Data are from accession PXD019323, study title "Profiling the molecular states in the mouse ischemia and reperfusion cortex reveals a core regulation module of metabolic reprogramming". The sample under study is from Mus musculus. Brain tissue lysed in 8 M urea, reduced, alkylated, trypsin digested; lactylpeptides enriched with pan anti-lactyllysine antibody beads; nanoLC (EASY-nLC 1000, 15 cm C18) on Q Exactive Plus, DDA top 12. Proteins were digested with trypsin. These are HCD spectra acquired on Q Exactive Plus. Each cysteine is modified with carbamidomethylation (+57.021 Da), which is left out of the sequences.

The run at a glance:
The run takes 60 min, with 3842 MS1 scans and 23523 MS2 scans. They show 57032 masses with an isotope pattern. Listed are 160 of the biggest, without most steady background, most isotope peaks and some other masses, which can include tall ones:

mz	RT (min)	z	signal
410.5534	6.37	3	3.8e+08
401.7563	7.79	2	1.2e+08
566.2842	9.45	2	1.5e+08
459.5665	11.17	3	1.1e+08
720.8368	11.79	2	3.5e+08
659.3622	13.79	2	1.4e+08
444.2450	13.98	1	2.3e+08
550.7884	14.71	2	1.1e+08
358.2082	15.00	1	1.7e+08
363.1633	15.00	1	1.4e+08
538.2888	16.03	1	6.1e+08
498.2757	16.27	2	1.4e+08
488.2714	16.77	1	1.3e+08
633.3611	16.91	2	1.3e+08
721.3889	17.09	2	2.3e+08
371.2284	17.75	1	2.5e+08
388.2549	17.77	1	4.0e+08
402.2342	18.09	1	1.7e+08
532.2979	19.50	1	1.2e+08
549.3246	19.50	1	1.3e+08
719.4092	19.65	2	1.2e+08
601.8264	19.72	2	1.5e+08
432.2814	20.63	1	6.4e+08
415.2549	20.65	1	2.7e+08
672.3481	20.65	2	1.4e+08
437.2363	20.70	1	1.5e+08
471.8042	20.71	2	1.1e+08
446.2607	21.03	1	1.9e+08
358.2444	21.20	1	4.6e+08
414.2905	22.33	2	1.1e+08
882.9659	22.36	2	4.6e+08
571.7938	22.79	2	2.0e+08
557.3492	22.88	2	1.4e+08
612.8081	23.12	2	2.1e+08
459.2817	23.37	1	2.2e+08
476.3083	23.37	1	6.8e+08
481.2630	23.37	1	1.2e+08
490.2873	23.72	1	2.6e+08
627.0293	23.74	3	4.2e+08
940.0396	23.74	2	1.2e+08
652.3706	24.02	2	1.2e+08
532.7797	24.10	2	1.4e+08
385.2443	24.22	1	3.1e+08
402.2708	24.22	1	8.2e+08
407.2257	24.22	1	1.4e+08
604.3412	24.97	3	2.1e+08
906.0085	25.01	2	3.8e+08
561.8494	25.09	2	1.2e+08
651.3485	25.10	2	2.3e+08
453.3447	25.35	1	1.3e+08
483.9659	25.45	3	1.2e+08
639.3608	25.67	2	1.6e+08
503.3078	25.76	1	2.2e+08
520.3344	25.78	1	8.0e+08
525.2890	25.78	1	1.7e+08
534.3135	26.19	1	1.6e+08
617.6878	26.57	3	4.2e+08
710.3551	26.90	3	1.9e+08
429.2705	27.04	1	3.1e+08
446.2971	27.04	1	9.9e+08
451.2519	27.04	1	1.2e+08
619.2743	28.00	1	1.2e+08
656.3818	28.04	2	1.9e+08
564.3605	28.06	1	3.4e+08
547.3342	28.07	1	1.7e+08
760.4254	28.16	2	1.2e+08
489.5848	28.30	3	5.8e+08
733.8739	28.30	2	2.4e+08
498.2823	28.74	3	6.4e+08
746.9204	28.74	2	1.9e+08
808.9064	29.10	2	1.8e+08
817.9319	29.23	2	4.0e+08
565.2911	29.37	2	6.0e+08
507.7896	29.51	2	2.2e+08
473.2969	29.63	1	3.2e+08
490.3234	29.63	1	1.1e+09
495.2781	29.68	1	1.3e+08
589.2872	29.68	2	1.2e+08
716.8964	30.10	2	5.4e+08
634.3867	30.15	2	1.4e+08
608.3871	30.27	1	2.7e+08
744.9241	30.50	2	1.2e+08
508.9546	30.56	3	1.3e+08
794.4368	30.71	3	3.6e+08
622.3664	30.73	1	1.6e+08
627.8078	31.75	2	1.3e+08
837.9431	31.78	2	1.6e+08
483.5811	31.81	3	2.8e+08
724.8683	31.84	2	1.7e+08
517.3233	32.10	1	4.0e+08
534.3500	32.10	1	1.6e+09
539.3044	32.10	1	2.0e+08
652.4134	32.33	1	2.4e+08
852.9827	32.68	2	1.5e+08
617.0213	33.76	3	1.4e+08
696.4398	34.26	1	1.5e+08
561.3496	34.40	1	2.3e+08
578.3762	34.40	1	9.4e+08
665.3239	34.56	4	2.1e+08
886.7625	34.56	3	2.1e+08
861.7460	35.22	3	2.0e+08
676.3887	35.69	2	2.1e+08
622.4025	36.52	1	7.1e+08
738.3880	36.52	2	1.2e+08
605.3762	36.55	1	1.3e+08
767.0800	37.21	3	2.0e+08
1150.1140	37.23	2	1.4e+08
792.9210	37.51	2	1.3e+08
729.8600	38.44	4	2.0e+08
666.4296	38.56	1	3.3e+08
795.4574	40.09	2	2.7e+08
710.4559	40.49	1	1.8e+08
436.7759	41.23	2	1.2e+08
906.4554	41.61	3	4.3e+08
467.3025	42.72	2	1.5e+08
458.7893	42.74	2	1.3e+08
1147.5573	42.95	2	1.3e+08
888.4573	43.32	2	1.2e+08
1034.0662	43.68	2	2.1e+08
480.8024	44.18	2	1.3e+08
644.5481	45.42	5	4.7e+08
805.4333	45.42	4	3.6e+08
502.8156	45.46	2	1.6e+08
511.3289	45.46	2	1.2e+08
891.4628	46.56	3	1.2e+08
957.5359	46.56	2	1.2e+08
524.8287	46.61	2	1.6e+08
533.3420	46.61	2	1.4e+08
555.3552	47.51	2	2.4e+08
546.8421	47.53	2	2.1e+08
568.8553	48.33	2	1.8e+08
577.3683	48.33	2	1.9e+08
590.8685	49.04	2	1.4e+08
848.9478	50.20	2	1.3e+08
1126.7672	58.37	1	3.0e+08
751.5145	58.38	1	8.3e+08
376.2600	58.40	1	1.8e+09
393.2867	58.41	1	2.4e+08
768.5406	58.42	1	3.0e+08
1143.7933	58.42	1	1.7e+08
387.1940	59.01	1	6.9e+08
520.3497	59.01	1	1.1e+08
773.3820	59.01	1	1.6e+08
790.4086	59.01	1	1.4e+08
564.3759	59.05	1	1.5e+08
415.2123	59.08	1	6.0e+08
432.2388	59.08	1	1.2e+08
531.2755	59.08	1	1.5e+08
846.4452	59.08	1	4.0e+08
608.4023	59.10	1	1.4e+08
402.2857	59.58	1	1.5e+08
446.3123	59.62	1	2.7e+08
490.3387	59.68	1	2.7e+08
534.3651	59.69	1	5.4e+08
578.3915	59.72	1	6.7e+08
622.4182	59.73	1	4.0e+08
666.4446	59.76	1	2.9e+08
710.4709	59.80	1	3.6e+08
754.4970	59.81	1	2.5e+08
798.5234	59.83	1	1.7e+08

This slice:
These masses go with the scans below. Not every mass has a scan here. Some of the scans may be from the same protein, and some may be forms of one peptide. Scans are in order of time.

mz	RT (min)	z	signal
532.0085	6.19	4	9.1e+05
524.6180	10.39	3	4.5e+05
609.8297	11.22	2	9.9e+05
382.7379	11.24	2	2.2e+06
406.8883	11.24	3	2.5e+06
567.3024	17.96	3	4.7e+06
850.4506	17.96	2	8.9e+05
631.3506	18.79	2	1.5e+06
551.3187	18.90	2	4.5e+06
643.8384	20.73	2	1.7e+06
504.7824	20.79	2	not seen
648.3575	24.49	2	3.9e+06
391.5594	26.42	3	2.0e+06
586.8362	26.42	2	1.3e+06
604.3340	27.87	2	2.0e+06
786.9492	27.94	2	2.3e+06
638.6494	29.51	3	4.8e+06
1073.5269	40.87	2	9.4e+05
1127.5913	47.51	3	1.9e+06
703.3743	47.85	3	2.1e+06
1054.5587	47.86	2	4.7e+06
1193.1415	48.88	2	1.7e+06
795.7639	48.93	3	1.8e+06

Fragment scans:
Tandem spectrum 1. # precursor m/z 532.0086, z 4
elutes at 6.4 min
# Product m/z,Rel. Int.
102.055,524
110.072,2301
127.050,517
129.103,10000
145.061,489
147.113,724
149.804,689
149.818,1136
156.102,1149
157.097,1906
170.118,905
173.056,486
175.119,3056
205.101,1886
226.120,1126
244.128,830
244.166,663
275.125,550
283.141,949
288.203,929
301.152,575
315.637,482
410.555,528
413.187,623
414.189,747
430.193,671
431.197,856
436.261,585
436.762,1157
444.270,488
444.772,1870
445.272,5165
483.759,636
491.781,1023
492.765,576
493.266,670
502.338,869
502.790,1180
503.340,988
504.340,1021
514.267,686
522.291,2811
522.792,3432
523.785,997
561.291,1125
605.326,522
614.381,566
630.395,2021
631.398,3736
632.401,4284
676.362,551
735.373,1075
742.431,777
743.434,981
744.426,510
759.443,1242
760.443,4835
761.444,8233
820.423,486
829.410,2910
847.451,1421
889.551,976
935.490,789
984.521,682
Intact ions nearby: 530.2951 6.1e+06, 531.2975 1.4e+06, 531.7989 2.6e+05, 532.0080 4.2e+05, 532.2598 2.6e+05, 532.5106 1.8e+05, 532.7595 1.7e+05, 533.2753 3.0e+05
Fragment matches: 175.119: y1, 847.451: y6, 984.521: y7, 492.765: y7++, 561.291: y8++, 483.759: y7-H2O++, 315.637: b5-NH3++, 102.055: E immonium, 110.072: H immonium, 493.266: y7++ M+1
Candidate: KHHEDEIDHHSK[+86.0368]EIER, probability 0.35

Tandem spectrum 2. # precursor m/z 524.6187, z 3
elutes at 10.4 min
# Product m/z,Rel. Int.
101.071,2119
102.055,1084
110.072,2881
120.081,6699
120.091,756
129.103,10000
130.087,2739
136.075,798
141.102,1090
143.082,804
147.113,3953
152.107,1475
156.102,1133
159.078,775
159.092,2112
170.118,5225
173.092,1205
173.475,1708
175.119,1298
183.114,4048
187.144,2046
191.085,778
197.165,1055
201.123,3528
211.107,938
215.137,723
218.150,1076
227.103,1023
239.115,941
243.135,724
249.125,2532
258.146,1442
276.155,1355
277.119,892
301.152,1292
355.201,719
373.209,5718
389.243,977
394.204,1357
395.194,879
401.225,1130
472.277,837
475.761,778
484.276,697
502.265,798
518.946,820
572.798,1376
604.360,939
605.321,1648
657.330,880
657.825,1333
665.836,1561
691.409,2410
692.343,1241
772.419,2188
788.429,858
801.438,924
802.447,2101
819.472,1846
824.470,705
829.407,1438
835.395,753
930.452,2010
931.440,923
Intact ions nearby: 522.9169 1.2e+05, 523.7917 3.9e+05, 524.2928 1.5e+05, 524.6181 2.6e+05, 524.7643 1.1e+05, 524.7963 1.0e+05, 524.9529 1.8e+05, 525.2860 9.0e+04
Fragment matches: 147.113: y1, 218.150: y2, 605.321: y5, 692.343: y6, 829.407: y7, 930.452: y8, 572.798: y9++, 665.836: y10++, 484.276: b7++, 129.103: y1-H2O, 130.087: y1-NH3, 201.123: y2-NH3, 657.330: y10-NH3++, 475.761: b7-NH3++, 518.946: precursor-NH3+++, 502.265: int WK[+86.0368]T, 101.071: Q immonium, 110.072: H immonium, 159.092: W immonium
Candidate: KLWK[+86.0368]THSMQQAK, probability 0.85

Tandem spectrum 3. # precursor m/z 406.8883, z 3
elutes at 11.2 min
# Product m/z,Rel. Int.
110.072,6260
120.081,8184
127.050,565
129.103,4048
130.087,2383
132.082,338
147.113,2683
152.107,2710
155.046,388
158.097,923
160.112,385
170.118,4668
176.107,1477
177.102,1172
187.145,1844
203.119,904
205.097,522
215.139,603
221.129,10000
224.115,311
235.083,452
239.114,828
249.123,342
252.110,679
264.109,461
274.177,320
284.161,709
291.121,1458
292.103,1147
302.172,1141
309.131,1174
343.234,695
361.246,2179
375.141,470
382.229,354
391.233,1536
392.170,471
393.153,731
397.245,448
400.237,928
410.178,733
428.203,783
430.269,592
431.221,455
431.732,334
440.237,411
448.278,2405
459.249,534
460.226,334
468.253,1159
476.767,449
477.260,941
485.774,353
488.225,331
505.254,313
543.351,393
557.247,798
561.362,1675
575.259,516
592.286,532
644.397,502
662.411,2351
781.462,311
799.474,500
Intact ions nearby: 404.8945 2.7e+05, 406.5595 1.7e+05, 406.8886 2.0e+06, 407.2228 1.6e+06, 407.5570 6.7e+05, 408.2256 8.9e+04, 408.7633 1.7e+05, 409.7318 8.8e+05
Fragment matches: 147.113: y1, 361.246: y2, 448.278: y3, 561.362: y4, 662.411: y5, 799.474: y6, 400.237: y6++, 485.774: y8++, 249.123: b2, 557.247: b5, 129.103: y1-H2O, 130.087: y1-NH3, 343.234: y2-H2O, 430.269: y3-H2O, 543.351: y4-H2O, 644.397: y5-H2O, 781.462: y6-H2O, 391.233: y6-H2O++, 476.767: y8-H2O++, 477.260: y8-NH3++, 221.129: a2, 177.102: int FG-CO, 187.145: int TL-CO, 205.097: int FG, 215.139: int TL, 224.115: int NH-CO, 239.114: int HT, 252.110: int NH, 274.177: int SK[+86.0368]-CO, 284.161: int SK[+86.0368]-H2O, 302.172: int SK[+86.0368], 309.131: int GNH, 410.178: int GNHT, 110.072: H immonium, 120.081: F immonium
Candidate: TFGNHTLSK[+86.0368]K, probability 0.90

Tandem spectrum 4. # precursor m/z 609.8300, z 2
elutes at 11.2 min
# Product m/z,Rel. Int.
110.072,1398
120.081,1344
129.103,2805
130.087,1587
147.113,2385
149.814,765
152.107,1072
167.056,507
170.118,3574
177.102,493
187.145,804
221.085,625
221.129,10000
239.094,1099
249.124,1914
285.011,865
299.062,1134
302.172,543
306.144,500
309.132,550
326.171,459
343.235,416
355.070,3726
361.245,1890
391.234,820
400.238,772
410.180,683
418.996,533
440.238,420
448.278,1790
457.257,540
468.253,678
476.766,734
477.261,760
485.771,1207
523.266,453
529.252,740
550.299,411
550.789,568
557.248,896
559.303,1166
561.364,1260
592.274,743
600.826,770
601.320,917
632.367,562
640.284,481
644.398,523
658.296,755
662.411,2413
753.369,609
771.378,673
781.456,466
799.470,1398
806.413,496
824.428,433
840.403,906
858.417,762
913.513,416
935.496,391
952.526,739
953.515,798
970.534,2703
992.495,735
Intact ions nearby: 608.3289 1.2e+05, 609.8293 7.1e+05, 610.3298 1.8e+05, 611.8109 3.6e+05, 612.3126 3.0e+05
Same neutral mass as scan 3, at another charge and at about the same time. Recurring here: scan 3's y1, y2, y3, y4, y5, y6, y6++ and y8++.
Fragment matches: 147.113: y1, 361.245: y2, 448.278: y3, 561.364: y4, 662.411: y5, 799.470: y6, 400.238: y6++, 913.513: y7, 457.257: y7++, 970.534: y8, 485.771: y8++, 559.303: y9++, 249.124: b2, 306.144: b3, 557.248: b5, 658.296: b6, 771.378: b7, 858.417: b8, 129.103: y1-H2O, 130.087: y1-NH3, 343.235: y2-H2O, 644.398: y5-H2O, 781.456: y6-H2O, 391.234: y6-H2O++, 952.526: y8-H2O, 953.515: y8-NH3, 476.766: y8-H2O++, 477.261: y8-NH3++, 550.299: y9-H2O++, 550.789: y9-NH3++, 640.284: b6-H2O, 753.369: b7-H2O, 840.403: b8-H2O, 221.129: a2, 529.252: a5, 600.826: precursor-H2O++, 601.320: precursor-NH3++, 302.172: int SK[+86.0368], 309.132: int GNH, 410.180: int GNHT, 110.072: H immonium, 120.081: F immonium
Candidate: TFGNHTLSK[+86.0368]K, probability 0.90

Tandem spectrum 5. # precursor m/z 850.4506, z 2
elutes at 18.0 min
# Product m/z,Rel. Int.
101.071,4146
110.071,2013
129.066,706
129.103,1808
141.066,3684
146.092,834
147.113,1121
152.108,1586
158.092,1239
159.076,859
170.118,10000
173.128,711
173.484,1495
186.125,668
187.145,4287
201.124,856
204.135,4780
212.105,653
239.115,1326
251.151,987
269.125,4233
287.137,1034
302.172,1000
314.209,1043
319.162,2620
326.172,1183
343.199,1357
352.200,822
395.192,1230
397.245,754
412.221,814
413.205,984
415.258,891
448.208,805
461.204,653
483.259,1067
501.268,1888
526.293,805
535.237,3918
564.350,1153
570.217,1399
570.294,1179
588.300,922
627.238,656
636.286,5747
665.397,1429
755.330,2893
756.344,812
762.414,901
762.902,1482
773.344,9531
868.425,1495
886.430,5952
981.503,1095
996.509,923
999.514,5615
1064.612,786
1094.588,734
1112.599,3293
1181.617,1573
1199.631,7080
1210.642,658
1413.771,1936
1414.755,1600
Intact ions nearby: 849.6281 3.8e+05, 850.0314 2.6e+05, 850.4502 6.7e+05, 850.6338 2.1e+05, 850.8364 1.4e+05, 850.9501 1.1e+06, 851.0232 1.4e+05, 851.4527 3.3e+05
Fragment matches: 147.113: y1, 204.135: y2, 319.162: y3, 448.208: y4, 535.237: y5, 636.286: y6, 773.344: y7, 886.430: y8, 999.514: y9, 1112.599: y10, 1199.631: y11, 1413.771: y12, 159.076: b2, 287.137: b3, 501.268: b4, 588.300: b5, 1064.612: b9, 129.103: y1-H2O, 186.125: y2-H2O, 755.330: y7-H2O, 868.425: y8-H2O, 981.503: y9-H2O, 1094.588: y10-H2O, 1181.617: y11-H2O, 762.414: y13-H2O++, 762.902: y13-NH3++, 141.066: b2-H2O, 269.125: b3-H2O, 483.259: b4-H2O, 570.294: b5-H2O, 173.128: int SI-CO, 201.124: int SI, 239.115: int HT, 251.151: int IH, 302.172: int K[+86.0368]S, 314.209: int SII, 343.199: int QK[+86.0368], 352.200: int IHT, 397.245: int K[+86.0368]SI-H2O, 415.258: int K[+86.0368]SI, 101.071: Q immonium, 110.071: H immonium
Candidate: GTQK[+86.0368]SIIIHTSEDGK, probability 0.90

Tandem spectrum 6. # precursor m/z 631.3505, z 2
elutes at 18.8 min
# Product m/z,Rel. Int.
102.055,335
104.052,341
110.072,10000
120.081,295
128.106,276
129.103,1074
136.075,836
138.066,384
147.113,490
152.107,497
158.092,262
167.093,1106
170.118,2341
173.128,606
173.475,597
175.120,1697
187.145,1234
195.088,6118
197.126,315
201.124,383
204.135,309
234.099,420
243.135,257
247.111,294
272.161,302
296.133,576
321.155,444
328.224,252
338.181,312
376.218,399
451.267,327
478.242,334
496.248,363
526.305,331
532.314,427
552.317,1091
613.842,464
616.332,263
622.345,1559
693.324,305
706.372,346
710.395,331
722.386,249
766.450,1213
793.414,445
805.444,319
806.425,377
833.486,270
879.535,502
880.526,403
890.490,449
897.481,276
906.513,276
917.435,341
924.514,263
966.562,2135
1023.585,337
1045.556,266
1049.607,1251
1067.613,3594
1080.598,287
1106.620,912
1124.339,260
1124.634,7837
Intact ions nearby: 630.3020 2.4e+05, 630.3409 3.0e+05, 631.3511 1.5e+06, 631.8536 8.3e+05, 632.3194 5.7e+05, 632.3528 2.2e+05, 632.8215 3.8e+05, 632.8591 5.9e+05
Fragment matches: 175.120: y1, 338.181: y2, 451.267: y3, 552.317: y4, 766.450: y5, 879.535: y6, 966.562: y7, 1067.613: y8, 1124.634: y9, 195.088: b2, 296.133: b3, 496.248: b5, 710.395: b6, 924.514: b8, 158.092: y1-NH3, 321.155: y2-NH3, 1049.607: y8-H2O, 1106.620: y9-H2O, 478.242: b5-H2O, 793.414: b7-H2O, 906.513: b8-H2O, 167.093: a2, 622.345: precursor-H2O++, 173.128: int SL-CO, 201.124: int SL, 328.224: int LK[+86.0368], 110.072: H immonium, 136.075: Y immonium
Candidate: HGTSLK[+86.0368]TLYR, probability 0.90

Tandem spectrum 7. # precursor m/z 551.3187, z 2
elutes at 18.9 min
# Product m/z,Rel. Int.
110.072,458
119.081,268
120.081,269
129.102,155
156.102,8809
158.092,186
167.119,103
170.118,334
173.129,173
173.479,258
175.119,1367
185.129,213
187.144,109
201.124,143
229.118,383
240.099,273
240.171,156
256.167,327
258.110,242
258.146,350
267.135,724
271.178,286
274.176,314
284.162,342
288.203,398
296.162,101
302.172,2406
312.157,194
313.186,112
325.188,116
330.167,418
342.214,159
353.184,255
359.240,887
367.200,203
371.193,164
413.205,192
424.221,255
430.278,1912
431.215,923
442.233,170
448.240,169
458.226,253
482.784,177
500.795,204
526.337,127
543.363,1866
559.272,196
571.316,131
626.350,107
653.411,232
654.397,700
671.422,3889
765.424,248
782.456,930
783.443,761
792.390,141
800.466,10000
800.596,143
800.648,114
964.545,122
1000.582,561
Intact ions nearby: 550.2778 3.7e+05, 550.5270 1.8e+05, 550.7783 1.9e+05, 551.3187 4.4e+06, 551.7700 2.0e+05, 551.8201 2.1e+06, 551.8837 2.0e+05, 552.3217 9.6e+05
Fragment matches: 175.119: y1, 288.203: y2, 359.240: y3, 430.278: y4, 543.363: y5, 671.422: y6, 800.466: y7, 1000.582: y8, 500.795: y8++, 302.172: b2, 431.215: b3, 559.272: b4, 158.092: y1-NH3, 271.178: y2-NH3, 342.214: y3-NH3, 526.337: y5-NH3, 654.397: y6-NH3, 782.456: y7-H2O, 783.443: y7-NH3, 284.162: b2-H2O, 413.205: b3-H2O, 274.176: a2, 185.129: int LA, 240.099: int EQ-H2O, 256.167: int LAA, 258.110: int EQ, 312.157: int K[+72.0211]E-H2O, 313.186: int QLA, 330.167: int K[+72.0211]E, 353.184: int EQL-H2O, 371.193: int EQL, 442.233: int EQLA, 458.226: int K[+72.0211]EQ
Candidate: TK[+72.0211]EQLAALR, probability 0.90

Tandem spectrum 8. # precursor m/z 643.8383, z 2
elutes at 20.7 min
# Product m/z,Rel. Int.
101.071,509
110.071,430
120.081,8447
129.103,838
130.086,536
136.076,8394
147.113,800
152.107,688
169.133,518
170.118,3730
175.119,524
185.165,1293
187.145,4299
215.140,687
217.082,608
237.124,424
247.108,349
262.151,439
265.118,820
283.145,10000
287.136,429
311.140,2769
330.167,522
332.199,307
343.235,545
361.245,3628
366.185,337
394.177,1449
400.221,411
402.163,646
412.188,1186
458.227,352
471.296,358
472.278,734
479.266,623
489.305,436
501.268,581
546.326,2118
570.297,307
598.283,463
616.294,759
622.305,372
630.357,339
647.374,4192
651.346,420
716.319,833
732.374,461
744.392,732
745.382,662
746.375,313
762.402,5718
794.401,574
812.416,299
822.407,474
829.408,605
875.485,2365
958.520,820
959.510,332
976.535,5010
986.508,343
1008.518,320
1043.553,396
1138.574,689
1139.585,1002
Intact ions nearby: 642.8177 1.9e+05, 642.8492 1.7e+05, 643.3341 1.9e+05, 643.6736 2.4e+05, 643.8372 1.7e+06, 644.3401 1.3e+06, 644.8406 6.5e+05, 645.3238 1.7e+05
Fragment matches: 147.113: y1, 361.245: y2, 489.305: y3, 546.326: y4, 647.374: y5, 762.402: y6, 875.485: y7, 976.535: y8, 570.297: y9++, 311.140: b2, 412.188: b3, 129.103: y1-H2O, 130.086: y1-NH3, 343.235: y2-H2O, 471.296: y3-H2O, 472.278: y3-NH3, 744.392: y6-H2O, 958.520: y8-H2O, 959.510: y8-NH3, 394.177: b3-H2O, 283.145: a2, 187.145: int TI-CO, 215.140: int TI, 217.082: int DT, 237.124: int YT-CO, 247.108: int YT-H2O, 265.118: int YT, 287.136: int TGQ, 330.167: int TID, 400.221: int GQK[+86.0368], 402.163: int DTGQ, 501.268: int TGQK[+86.0368], 101.071: Q immonium, 120.081: F immonium, 136.076: Y immonium
Candidate: FYTIDTGQK[+86.0368]K, probability 0.90

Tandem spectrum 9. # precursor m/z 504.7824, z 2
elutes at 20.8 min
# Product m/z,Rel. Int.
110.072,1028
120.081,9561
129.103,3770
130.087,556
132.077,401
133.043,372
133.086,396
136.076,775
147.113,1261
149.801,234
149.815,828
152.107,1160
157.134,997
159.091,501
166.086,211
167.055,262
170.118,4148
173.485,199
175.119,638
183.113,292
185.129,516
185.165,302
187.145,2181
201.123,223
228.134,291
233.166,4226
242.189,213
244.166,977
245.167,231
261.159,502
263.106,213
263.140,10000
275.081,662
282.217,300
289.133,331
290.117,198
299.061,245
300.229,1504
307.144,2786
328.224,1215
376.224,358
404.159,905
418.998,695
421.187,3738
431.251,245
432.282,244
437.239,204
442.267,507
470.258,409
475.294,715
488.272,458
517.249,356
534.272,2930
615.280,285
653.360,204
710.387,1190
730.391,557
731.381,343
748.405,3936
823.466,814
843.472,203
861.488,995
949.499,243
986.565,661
Fragment matches: 147.113: y1, 307.144: y2, 421.187: y3, 534.272: y4, 748.405: y5, 861.488: y6, 431.251: y6++, 261.159: b2, 475.294: b3, 129.103: y1-H2O, 130.087: y1-NH3, 289.133: y2-H2O, 290.117: y2-NH3, 404.159: y3-NH3, 517.249: y4-NH3, 731.381: y5-NH3, 233.166: a2, 228.134: int IN, 275.081: int NC, 300.229: int LK[+86.0368]-CO, 328.224: int LK[+86.0368], 442.267: int K[+86.0368]IN, 120.081: F immonium, 133.043: C(cam) immonium
Candidate: FLK[+86.0368]INCK, probability 0.90

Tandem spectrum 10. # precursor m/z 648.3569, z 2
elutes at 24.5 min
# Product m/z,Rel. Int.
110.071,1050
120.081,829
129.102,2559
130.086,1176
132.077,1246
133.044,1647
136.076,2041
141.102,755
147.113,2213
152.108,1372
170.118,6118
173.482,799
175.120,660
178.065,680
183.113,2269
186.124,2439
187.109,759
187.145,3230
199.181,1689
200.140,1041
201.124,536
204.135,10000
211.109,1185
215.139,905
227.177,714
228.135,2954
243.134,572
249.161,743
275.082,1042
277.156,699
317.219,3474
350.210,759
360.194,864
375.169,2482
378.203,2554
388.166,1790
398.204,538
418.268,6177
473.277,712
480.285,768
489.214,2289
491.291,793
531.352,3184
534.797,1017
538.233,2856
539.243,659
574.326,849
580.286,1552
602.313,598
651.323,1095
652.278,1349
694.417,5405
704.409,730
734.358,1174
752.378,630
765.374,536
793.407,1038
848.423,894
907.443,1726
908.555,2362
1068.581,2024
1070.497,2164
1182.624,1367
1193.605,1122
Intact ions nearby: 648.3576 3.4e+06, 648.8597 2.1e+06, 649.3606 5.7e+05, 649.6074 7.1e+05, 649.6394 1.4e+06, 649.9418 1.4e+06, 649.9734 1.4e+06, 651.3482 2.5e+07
Fragment matches: 147.113: y1, 204.135: y2, 317.219: y3, 418.268: y4, 531.352: y5, 694.417: y6, 908.555: y7, 1068.581: y8, 534.797: y8++, 1182.624: y9, 228.135: b2, 388.166: b3, 129.102: y1-H2O, 130.086: y1-NH3, 186.124: y2-H2O, 187.109: y2-NH3, 211.109: b2-NH3, 200.140: a2, 187.145: int IT-CO, 215.139: int IT, 249.161: int YI-CO, 275.082: int NC, 277.156: int YI, 350.210: int K[+86.0368]Y-CO, 375.169: int CK[+86.0368], 378.203: int K[+86.0368]Y, 489.214: int NCK[+86.0368], 491.291: int K[+86.0368]YI, 538.233: int CK[+86.0368]Y, 651.323: int CK[+86.0368]YI, 652.278: int NCK[+86.0368]Y, 133.044: C(cam) immonium, 136.076: Y immonium
Candidate: INCK[+86.0368]YITIGK, probability 0.90

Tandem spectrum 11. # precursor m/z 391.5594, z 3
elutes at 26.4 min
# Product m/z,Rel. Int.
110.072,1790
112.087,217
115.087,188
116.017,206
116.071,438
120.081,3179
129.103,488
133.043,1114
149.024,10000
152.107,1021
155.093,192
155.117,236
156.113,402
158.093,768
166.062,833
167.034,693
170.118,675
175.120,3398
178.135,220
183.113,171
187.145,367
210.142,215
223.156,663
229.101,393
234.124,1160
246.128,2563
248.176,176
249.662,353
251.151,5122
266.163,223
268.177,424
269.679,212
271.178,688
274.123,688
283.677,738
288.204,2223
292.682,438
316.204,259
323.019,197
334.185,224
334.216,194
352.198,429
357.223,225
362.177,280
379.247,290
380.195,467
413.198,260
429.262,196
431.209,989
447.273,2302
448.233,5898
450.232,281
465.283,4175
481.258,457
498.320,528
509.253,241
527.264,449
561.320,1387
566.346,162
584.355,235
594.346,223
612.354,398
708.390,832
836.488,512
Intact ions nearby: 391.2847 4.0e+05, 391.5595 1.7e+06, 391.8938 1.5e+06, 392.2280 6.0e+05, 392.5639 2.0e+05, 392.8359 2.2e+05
Fragment matches: 175.120: y1, 288.204: y2, 448.233: y3, 561.320: y4, 708.390: y5, 251.151: b2, 465.283: b3, 612.354: b4, 158.093: y1-NH3, 271.178: y2-NH3, 431.209: y3-NH3, 447.273: b3-H2O, 594.346: b4-H2O, 223.156: a2, 584.355: a4, 246.128: int LC-CO, 274.123: int LC, 352.198: int HK[+86.0368], 110.072: H immonium, 112.087: R-NH3 immonium, 120.081: F immonium, 133.043: C(cam) immonium
Candidate: LHK[+86.0368]FLCLR, probability 0.90

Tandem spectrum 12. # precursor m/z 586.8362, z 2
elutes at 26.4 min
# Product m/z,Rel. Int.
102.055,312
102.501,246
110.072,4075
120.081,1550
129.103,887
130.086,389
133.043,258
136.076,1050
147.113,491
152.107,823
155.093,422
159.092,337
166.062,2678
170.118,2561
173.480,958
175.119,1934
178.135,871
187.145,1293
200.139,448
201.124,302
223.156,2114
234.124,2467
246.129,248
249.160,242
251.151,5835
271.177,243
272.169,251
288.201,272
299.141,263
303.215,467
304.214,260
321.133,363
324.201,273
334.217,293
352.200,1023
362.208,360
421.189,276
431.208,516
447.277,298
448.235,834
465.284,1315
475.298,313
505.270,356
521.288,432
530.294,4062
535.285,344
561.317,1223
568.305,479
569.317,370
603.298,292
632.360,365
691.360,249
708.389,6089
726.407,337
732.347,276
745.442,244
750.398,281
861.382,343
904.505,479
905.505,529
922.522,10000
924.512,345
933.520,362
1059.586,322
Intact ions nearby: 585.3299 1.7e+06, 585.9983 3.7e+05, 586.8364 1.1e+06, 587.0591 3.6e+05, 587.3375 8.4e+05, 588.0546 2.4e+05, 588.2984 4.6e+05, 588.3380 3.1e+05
The same neutral mass as scan 11, at another charge and at about the same time. Shared peaks include that scan's b2, b3, y1, y2, y3, y4 and y5.
Fragment matches: 175.119: y1, 288.201: y2, 448.235: y3, 561.317: y4, 708.389: y5, 922.522: y6, 1059.586: y7, 530.294: y7++, 251.151: b2, 465.284: b3, 271.177: y2-NH3, 431.208: y3-NH3, 691.360: y5-NH3, 447.277: b3-H2O, 223.156: a2, 352.200: int HK[+86.0368], 362.208: int K[+86.0368]F, 421.189: int FLC, 110.072: H immonium, 120.081: F immonium, 133.043: C(cam) immonium
Candidate: LHK[+86.0368]FLCLR, probability 0.90

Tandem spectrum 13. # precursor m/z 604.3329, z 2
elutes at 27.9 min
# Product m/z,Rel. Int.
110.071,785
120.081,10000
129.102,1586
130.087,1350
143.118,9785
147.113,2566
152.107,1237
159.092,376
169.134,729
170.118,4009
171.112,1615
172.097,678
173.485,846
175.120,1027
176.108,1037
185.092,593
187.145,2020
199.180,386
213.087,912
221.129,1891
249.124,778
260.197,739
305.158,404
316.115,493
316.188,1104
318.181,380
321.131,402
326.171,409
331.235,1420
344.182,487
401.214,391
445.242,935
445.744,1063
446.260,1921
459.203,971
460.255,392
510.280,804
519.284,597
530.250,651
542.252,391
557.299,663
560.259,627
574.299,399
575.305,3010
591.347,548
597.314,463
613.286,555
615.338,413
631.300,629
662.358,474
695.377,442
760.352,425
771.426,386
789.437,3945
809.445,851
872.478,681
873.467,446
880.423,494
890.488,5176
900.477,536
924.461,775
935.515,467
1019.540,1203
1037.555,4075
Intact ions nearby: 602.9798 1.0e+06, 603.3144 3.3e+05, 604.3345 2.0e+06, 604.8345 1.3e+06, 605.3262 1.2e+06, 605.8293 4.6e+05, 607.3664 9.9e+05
Fragment matches: 147.113: y1, 260.197: y2, 331.235: y3, 446.260: y4, 575.305: y5, 789.437: y6, 890.488: y7, 445.744: y7++, 1037.555: y8, 519.284: y8++, 171.112: b2, 318.181: b3, 129.102: y1-H2O, 130.087: y1-NH3, 557.299: y5-H2O, 771.426: y6-H2O, 872.478: y7-H2O, 873.467: y7-NH3, 1019.540: y8-H2O, 510.280: y8-H2O++, 401.214: b4-H2O, 143.118: a2, 221.129: int FT-CO, 249.124: int FT, 316.115: int EDA, 316.188: int TK[+86.0368], 326.171: int K[+86.0368]E-H2O, 344.182: int K[+86.0368]E, 530.250: int K[+86.0368]EDA, 560.259: int TK[+86.0368]ED, 120.081: F immonium
Candidate: GIFTK[+86.0368]EDALK, probability 0.90

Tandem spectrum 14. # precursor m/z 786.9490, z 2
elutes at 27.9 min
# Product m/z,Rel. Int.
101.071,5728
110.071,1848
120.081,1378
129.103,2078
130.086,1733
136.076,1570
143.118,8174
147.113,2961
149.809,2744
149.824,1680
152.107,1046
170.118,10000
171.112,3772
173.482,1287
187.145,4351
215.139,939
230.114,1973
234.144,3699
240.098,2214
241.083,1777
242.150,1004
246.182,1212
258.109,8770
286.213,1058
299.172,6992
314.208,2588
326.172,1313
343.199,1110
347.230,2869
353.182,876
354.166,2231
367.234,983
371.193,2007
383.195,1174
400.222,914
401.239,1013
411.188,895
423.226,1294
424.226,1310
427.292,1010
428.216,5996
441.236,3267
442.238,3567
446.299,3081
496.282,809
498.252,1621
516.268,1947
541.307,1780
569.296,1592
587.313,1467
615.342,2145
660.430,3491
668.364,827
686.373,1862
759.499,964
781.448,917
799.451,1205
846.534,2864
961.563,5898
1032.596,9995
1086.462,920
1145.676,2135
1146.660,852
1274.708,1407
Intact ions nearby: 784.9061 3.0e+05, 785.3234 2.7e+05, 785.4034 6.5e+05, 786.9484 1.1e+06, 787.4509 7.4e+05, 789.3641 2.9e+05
Fragment matches: 147.113: y1, 234.144: y2, 347.230: y3, 446.299: y4, 660.430: y5, 759.499: y6, 846.534: y7, 961.563: y8, 1032.596: y9, 1145.676: y10, 1274.708: y11, 171.112: b2, 299.172: b3, 428.216: b4, 541.307: b5, 129.103: y1-H2O, 130.086: y1-NH3, 411.188: b4-NH3, 143.118: a2, 400.222: a4, 230.114: int QE-CO, 240.098: int QE-H2O, 242.150: int IQ, 258.109: int QE, 286.213: int VK[+86.0368]-CO, 314.208: int VK[+86.0368], 353.182: int IQE-H2O, 371.193: int IQE, 401.239: int SVK[+86.0368], 427.292: int K[+86.0368]VL, 516.268: int DSVK[+86.0368], 101.071: Q immonium
Candidate: GIQEIADSVK[+86.0368]VLSK, probability 0.90

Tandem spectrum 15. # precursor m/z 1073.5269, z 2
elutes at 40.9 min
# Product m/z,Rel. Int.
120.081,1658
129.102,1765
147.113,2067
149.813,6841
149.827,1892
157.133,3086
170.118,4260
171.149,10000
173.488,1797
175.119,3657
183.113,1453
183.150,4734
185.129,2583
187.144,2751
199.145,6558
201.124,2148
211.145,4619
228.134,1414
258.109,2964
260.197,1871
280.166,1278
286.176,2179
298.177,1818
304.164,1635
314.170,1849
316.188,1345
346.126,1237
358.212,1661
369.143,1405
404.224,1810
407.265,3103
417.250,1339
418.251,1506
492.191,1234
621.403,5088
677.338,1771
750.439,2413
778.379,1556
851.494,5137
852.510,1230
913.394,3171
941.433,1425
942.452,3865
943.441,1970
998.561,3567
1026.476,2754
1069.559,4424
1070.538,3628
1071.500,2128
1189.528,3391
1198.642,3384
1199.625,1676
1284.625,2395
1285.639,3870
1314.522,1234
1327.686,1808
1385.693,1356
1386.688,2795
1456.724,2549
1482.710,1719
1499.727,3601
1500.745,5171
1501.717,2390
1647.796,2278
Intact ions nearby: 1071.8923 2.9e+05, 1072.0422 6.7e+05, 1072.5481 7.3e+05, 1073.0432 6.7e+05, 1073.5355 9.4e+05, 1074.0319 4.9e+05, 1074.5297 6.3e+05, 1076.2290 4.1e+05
Fragment matches: 147.113: y1, 260.197: y2, 407.265: y3, 621.403: y4, 750.439: y5, 851.494: y6, 998.561: y7, 1198.642: y9, 1327.686: y10, 1456.724: y11, 199.145: b2, 286.176: b3, 129.102: y1-H2O, 171.149: a2, 346.126: int SEE, 120.081: F immonium
Candidate: VVSSTSEEEEAFTEK[+86.0368]FLK, probability 0.90

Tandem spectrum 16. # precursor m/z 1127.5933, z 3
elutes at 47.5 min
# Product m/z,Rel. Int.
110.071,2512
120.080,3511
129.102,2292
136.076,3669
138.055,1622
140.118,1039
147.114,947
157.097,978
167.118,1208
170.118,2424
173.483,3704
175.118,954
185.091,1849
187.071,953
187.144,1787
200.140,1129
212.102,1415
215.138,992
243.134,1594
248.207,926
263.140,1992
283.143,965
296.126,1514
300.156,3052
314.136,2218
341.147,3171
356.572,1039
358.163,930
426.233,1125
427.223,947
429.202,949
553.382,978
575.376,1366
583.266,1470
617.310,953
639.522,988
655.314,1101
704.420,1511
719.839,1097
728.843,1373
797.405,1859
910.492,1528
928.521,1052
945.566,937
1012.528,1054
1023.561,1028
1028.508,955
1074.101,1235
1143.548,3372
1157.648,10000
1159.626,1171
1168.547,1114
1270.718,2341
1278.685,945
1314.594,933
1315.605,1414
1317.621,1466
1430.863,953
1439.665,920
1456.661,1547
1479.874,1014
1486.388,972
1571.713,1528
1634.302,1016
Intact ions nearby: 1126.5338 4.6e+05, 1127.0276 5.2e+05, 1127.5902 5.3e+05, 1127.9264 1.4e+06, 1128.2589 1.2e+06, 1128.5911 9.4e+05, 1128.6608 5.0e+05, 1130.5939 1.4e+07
Fragment matches: 147.114: y1, 575.376: y4, 704.420: y5, 945.566: y7, 1157.648: y9, 1270.718: y10, 187.071: b2, 300.156: b3, 429.202: b4, 728.843: b13++, 1571.713: b14, 129.102: y1-H2O, 928.521: y7-NH3, 1479.874: y12-NH3, 1159.626: y20-H2O++, 1439.665: b13-NH3, 719.839: b13-H2O++, 296.126: int PES-H2O, 314.136: int PES, 341.147: int PDQ, 358.163: int DLE, 797.405: int PDQIEK[+86.0368], 120.080: F immonium
Candidate: ADLEPESFRPNLSDPSELLLPDQIEK[+86.0368]LTK, probability 0.40

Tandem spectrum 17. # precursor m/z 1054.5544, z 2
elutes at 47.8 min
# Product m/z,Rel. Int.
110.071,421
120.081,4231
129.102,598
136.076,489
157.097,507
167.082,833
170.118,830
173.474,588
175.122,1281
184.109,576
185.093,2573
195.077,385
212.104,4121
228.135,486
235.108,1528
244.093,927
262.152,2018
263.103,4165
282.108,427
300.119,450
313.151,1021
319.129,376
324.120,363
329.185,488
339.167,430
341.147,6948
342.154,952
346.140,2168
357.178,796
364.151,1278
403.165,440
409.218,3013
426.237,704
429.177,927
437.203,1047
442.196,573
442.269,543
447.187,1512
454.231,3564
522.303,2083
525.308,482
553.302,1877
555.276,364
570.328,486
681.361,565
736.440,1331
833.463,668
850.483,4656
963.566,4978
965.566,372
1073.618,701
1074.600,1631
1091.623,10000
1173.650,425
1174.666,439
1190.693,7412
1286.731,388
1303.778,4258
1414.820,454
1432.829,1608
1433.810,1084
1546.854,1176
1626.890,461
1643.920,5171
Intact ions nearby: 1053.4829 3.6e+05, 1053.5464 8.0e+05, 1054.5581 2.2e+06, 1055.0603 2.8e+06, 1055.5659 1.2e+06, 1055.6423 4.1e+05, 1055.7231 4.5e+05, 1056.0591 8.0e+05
Fragment matches: 175.122: y1, 262.152: y2, 409.218: y3, 522.303: y4, 736.440: y5, 850.483: y6, 963.566: y7, 1091.623: y8, 1190.693: y9, 1303.778: y10, 1432.829: y11, 1546.854: y12, 1643.920: y13, 263.103: b2, 364.151: b3, 833.463: y6-NH3, 1073.618: y8-H2O, 1074.600: y8-NH3, 1414.820: y11-H2O, 1626.890: y13-NH3, 346.140: b3-H2O, 447.187: b4-H2O, 235.108: a2, 184.109: int PN-CO, 212.104: int PN, 228.135: int VQ, 244.093: int NE, 313.151: int TPN, 329.185: int NK[+86.0368], 339.167: int NEL-H2O, 341.147: int PNE, 357.178: int NEL, 442.196: int TPNE, 442.269: int LNK[+86.0368], 454.231: int PNEL, 553.302: int PNELV, 570.328: int QLNK[+86.0368], 681.361: int PNELVQ, 120.081: F immonium
Candidate: FDTTPNELVQLNK[+86.0368]LFSR, probability 0.90

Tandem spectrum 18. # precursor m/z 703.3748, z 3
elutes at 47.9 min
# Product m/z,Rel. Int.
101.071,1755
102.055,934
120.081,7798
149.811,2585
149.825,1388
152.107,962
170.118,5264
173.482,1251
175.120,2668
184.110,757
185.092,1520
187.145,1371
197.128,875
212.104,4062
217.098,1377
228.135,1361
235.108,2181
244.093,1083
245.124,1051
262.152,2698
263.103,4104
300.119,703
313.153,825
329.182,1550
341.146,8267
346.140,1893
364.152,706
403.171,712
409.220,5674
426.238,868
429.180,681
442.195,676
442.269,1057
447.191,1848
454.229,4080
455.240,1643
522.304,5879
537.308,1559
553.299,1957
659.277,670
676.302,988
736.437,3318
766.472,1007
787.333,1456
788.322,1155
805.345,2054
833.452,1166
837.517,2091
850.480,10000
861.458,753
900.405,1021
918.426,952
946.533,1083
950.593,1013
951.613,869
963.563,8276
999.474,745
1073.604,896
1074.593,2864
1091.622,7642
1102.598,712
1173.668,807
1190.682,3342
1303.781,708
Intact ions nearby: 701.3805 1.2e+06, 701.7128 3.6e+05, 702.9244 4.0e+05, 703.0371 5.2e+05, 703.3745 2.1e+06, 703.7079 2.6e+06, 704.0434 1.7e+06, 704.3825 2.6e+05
Same neutral mass as scan 17, at another charge and at about the same time. Recurring here: scan 17's y3, y4, y5, y6, y7, y8, y9 and y10.
Fragment matches: 175.120: y1, 262.152: y2, 409.220: y3, 522.304: y4, 736.437: y5, 850.480: y6, 963.563: y7, 1091.622: y8, 1190.682: y9, 1303.781: y10, 263.103: b2, 364.152: b3, 676.302: b6, 805.345: b7, 918.426: b8, 245.124: y2-NH3, 833.452: y6-NH3, 946.533: y7-NH3, 1073.604: y8-H2O, 1074.593: y8-NH3, 537.308: y8-H2O++, 1173.668: y9-NH3, 346.140: b3-H2O, 447.191: b4-H2O, 787.333: b7-H2O, 900.405: b8-H2O, 999.474: b9-H2O, 235.108: a2, 184.110: int PN-CO, 212.104: int PN, 228.135: int VQ, 244.093: int NE, 313.153: int TPN, 329.182: int NK[+86.0368], 341.146: int PNE, 442.195: int TPNE, 442.269: int LNK[+86.0368], 454.229: int PNEL, 553.299: int PNELV, 101.071: Q immonium, 102.055: E immonium, 120.081: F immonium
Candidate: FDTTPNELVQLNK[+86.0368]LFSR, probability 0.90

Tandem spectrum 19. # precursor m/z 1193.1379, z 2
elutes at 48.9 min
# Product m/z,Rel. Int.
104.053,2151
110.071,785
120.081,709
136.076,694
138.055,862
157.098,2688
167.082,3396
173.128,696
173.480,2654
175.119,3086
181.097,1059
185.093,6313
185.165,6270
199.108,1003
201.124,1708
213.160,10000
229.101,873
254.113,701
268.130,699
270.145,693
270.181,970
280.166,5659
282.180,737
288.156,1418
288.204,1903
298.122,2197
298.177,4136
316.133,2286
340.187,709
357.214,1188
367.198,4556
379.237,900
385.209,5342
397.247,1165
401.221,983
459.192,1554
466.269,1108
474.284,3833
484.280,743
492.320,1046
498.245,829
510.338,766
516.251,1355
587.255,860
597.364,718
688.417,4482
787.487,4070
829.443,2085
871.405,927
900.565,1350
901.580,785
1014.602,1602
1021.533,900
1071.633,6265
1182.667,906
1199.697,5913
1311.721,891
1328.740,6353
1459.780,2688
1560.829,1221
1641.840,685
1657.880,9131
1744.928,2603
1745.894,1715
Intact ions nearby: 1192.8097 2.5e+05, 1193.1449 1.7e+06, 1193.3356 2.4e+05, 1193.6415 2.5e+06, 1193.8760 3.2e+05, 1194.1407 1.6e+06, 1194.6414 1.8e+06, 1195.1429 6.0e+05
Fragment matches: 175.119: y1, 288.204: y2, 474.284: y3, 688.417: y4, 787.487: y5, 900.565: y6, 1014.602: y7, 1071.633: y8, 1199.697: y9, 1328.740: y10, 1459.780: y11, 1560.829: y12, 1657.880: y13, 829.443: y13++, 1744.928: y14, 1021.533: y17++, 213.160: b2, 1182.667: y9-NH3, 1311.721: y10-NH3, 185.165: a2, 157.098: int PS-CO, 167.082: int PS-H2O, 173.128: int SL-CO, 181.097: int PT-H2O, 185.093: int PS, 199.108: int PT, 201.124: int SL, 229.101: int MP, 270.145: int SLS-H2O, 280.166: int PSL-H2O, 288.156: int SLS, 298.122: int MPS-H2O, 298.177: int PSL, 316.133: int MPS, 385.209: int PSLS, 401.221: int K[+86.0368]W, 459.192: int PTME, 587.255: int PTMEQ, 104.053: M immonium
Candidate: VLMPSLSPTMEQGNIVK[+86.0368]WLR, probability 0.90

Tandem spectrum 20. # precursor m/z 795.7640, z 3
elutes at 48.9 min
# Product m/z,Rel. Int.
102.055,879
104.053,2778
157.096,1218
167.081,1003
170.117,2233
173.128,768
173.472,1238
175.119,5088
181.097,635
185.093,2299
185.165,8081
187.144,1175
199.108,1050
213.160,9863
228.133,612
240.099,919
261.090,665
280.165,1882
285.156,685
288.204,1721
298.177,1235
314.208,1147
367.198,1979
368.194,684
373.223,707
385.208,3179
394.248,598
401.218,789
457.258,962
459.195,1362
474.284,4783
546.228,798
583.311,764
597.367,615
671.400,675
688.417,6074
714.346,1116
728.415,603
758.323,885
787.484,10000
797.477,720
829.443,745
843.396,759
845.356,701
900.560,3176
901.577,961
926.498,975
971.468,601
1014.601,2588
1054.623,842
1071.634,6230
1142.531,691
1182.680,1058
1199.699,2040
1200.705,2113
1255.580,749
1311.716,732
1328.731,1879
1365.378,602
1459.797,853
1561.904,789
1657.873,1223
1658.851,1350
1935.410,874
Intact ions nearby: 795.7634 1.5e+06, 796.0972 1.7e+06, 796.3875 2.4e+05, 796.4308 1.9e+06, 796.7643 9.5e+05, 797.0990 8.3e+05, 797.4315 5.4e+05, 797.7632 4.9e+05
The same neutral mass as scan 19, at another charge and at about the same time. The peaks in common include that scan's y6, y7, y8, y9, y10, y11, y13 and y13++.
Fragment matches: 175.119: y1, 288.204: y2, 474.284: y3, 688.417: y4, 787.484: y5, 394.248: y5++, 900.560: y6, 1014.601: y7, 1071.634: y8, 1199.699: y9, 1328.731: y10, 1459.797: y11, 1657.873: y13, 829.443: y13++, 213.160: b2, 728.415: b7, 926.498: b9, 457.258: y3-NH3, 671.400: y4-NH3, 1054.623: y8-NH3, 1182.680: y9-NH3, 1311.716: y10-NH3, 185.165: a2, 157.096: int PS-CO, 167.081: int PS-H2O, 181.097: int PT-H2O, 185.093: int PS, 199.108: int PT, 228.133: int NI, 261.090: int ME, 280.165: int PSL-H2O, 285.156: int GNI, 298.177: int PSL, 314.208: int VK[+86.0368], 373.223: int K[+86.0368]W-CO, 385.208: int PSLS, 401.218: int K[+86.0368]W, 459.195: int PTME, 583.311: int PSLSPT, 102.055: E immonium, 104.053: M immonium, 1200.705: y9 M+1
Candidate: VLMPSLSPTMEQGNIVK[+86.0368]WLR, probability 0.90

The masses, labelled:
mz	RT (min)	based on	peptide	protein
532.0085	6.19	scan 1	KHHEDEIDHHSK[+86.0368]EIER (only a guess)	Atp5if1, if the peptide is right
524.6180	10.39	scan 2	KLWK[+86.0368]THSMQQAK	Oxr1
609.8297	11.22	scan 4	TFGNHTLSK[+86.0368]K	Oxr1
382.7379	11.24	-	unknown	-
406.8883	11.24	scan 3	TFGNHTLSK[+86.0368]K	Oxr1
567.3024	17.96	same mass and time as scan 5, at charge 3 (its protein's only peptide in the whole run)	GTQK[+86.0368]SIIIHTSEDGK	Cnr1 (rests on one peptide)
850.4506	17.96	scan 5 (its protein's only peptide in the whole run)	GTQK[+86.0368]SIIIHTSEDGK	Cnr1 (rests on one peptide)
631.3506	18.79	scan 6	HGTSLK[+86.0368]TLYR	Oxr1 (or a close relative)
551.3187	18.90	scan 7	TK[+72.0211]EQLAALR	Atp5if1
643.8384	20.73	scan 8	FYTIDTGQK[+86.0368]K	Oxr1
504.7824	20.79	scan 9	FLK[+86.0368]INCK	Oxr1
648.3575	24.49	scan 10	INCK[+86.0368]YITIGK	Oxr1
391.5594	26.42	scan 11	LHK[+86.0368]FLCLR	Oxr1
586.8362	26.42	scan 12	LHK[+86.0368]FLCLR	Oxr1
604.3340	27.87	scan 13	GIFTK[+86.0368]EDALK	Pdhx
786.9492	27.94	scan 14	GIQEIADSVK[+86.0368]VLSK	Pdhx
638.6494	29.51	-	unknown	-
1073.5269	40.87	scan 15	VVSSTSEEEEAFTEK[+86.0368]FLK	Oxr1
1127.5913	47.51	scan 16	ADLEPESFRPNLSDPSELLLPDQIEK[+86.0368]LTK (only a guess)	Oxr1, if the peptide is right
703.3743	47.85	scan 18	FDTTPNELVQLNK[+86.0368]LFSR	Oxr1
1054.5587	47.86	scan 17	FDTTPNELVQLNK[+86.0368]LFSR	Oxr1
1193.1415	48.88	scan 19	VLMPSLSPTMEQGNIVK[+86.0368]WLR	Pdhx
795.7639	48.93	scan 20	VLMPSLSPTMEQGNIVK[+86.0368]WLR	Pdhx

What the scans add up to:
- Scans 2, 3, 4, 6, 8, 9, 10, 11, 12, 15, 17 and 18: 9 peptides of Oxidation resistance protein 1 (Oxr1, Q4KMM3). These scans cover residues 70-79, 115-131, 199-226, 497-508, 547-554, 737-746 and 843-852 of its 866 residues. 1 of the peptides could also come from a close relative. Scan 16 may belong here too.
- Scans 13, 14, 19 and 20: 3 peptides of Pyruvate dehydrogenase protein X component, mitochondrial (Pdhx, Q8BKZ9). These scans cover residues 59-78, 209-218 and 385-398 of its 501 residues.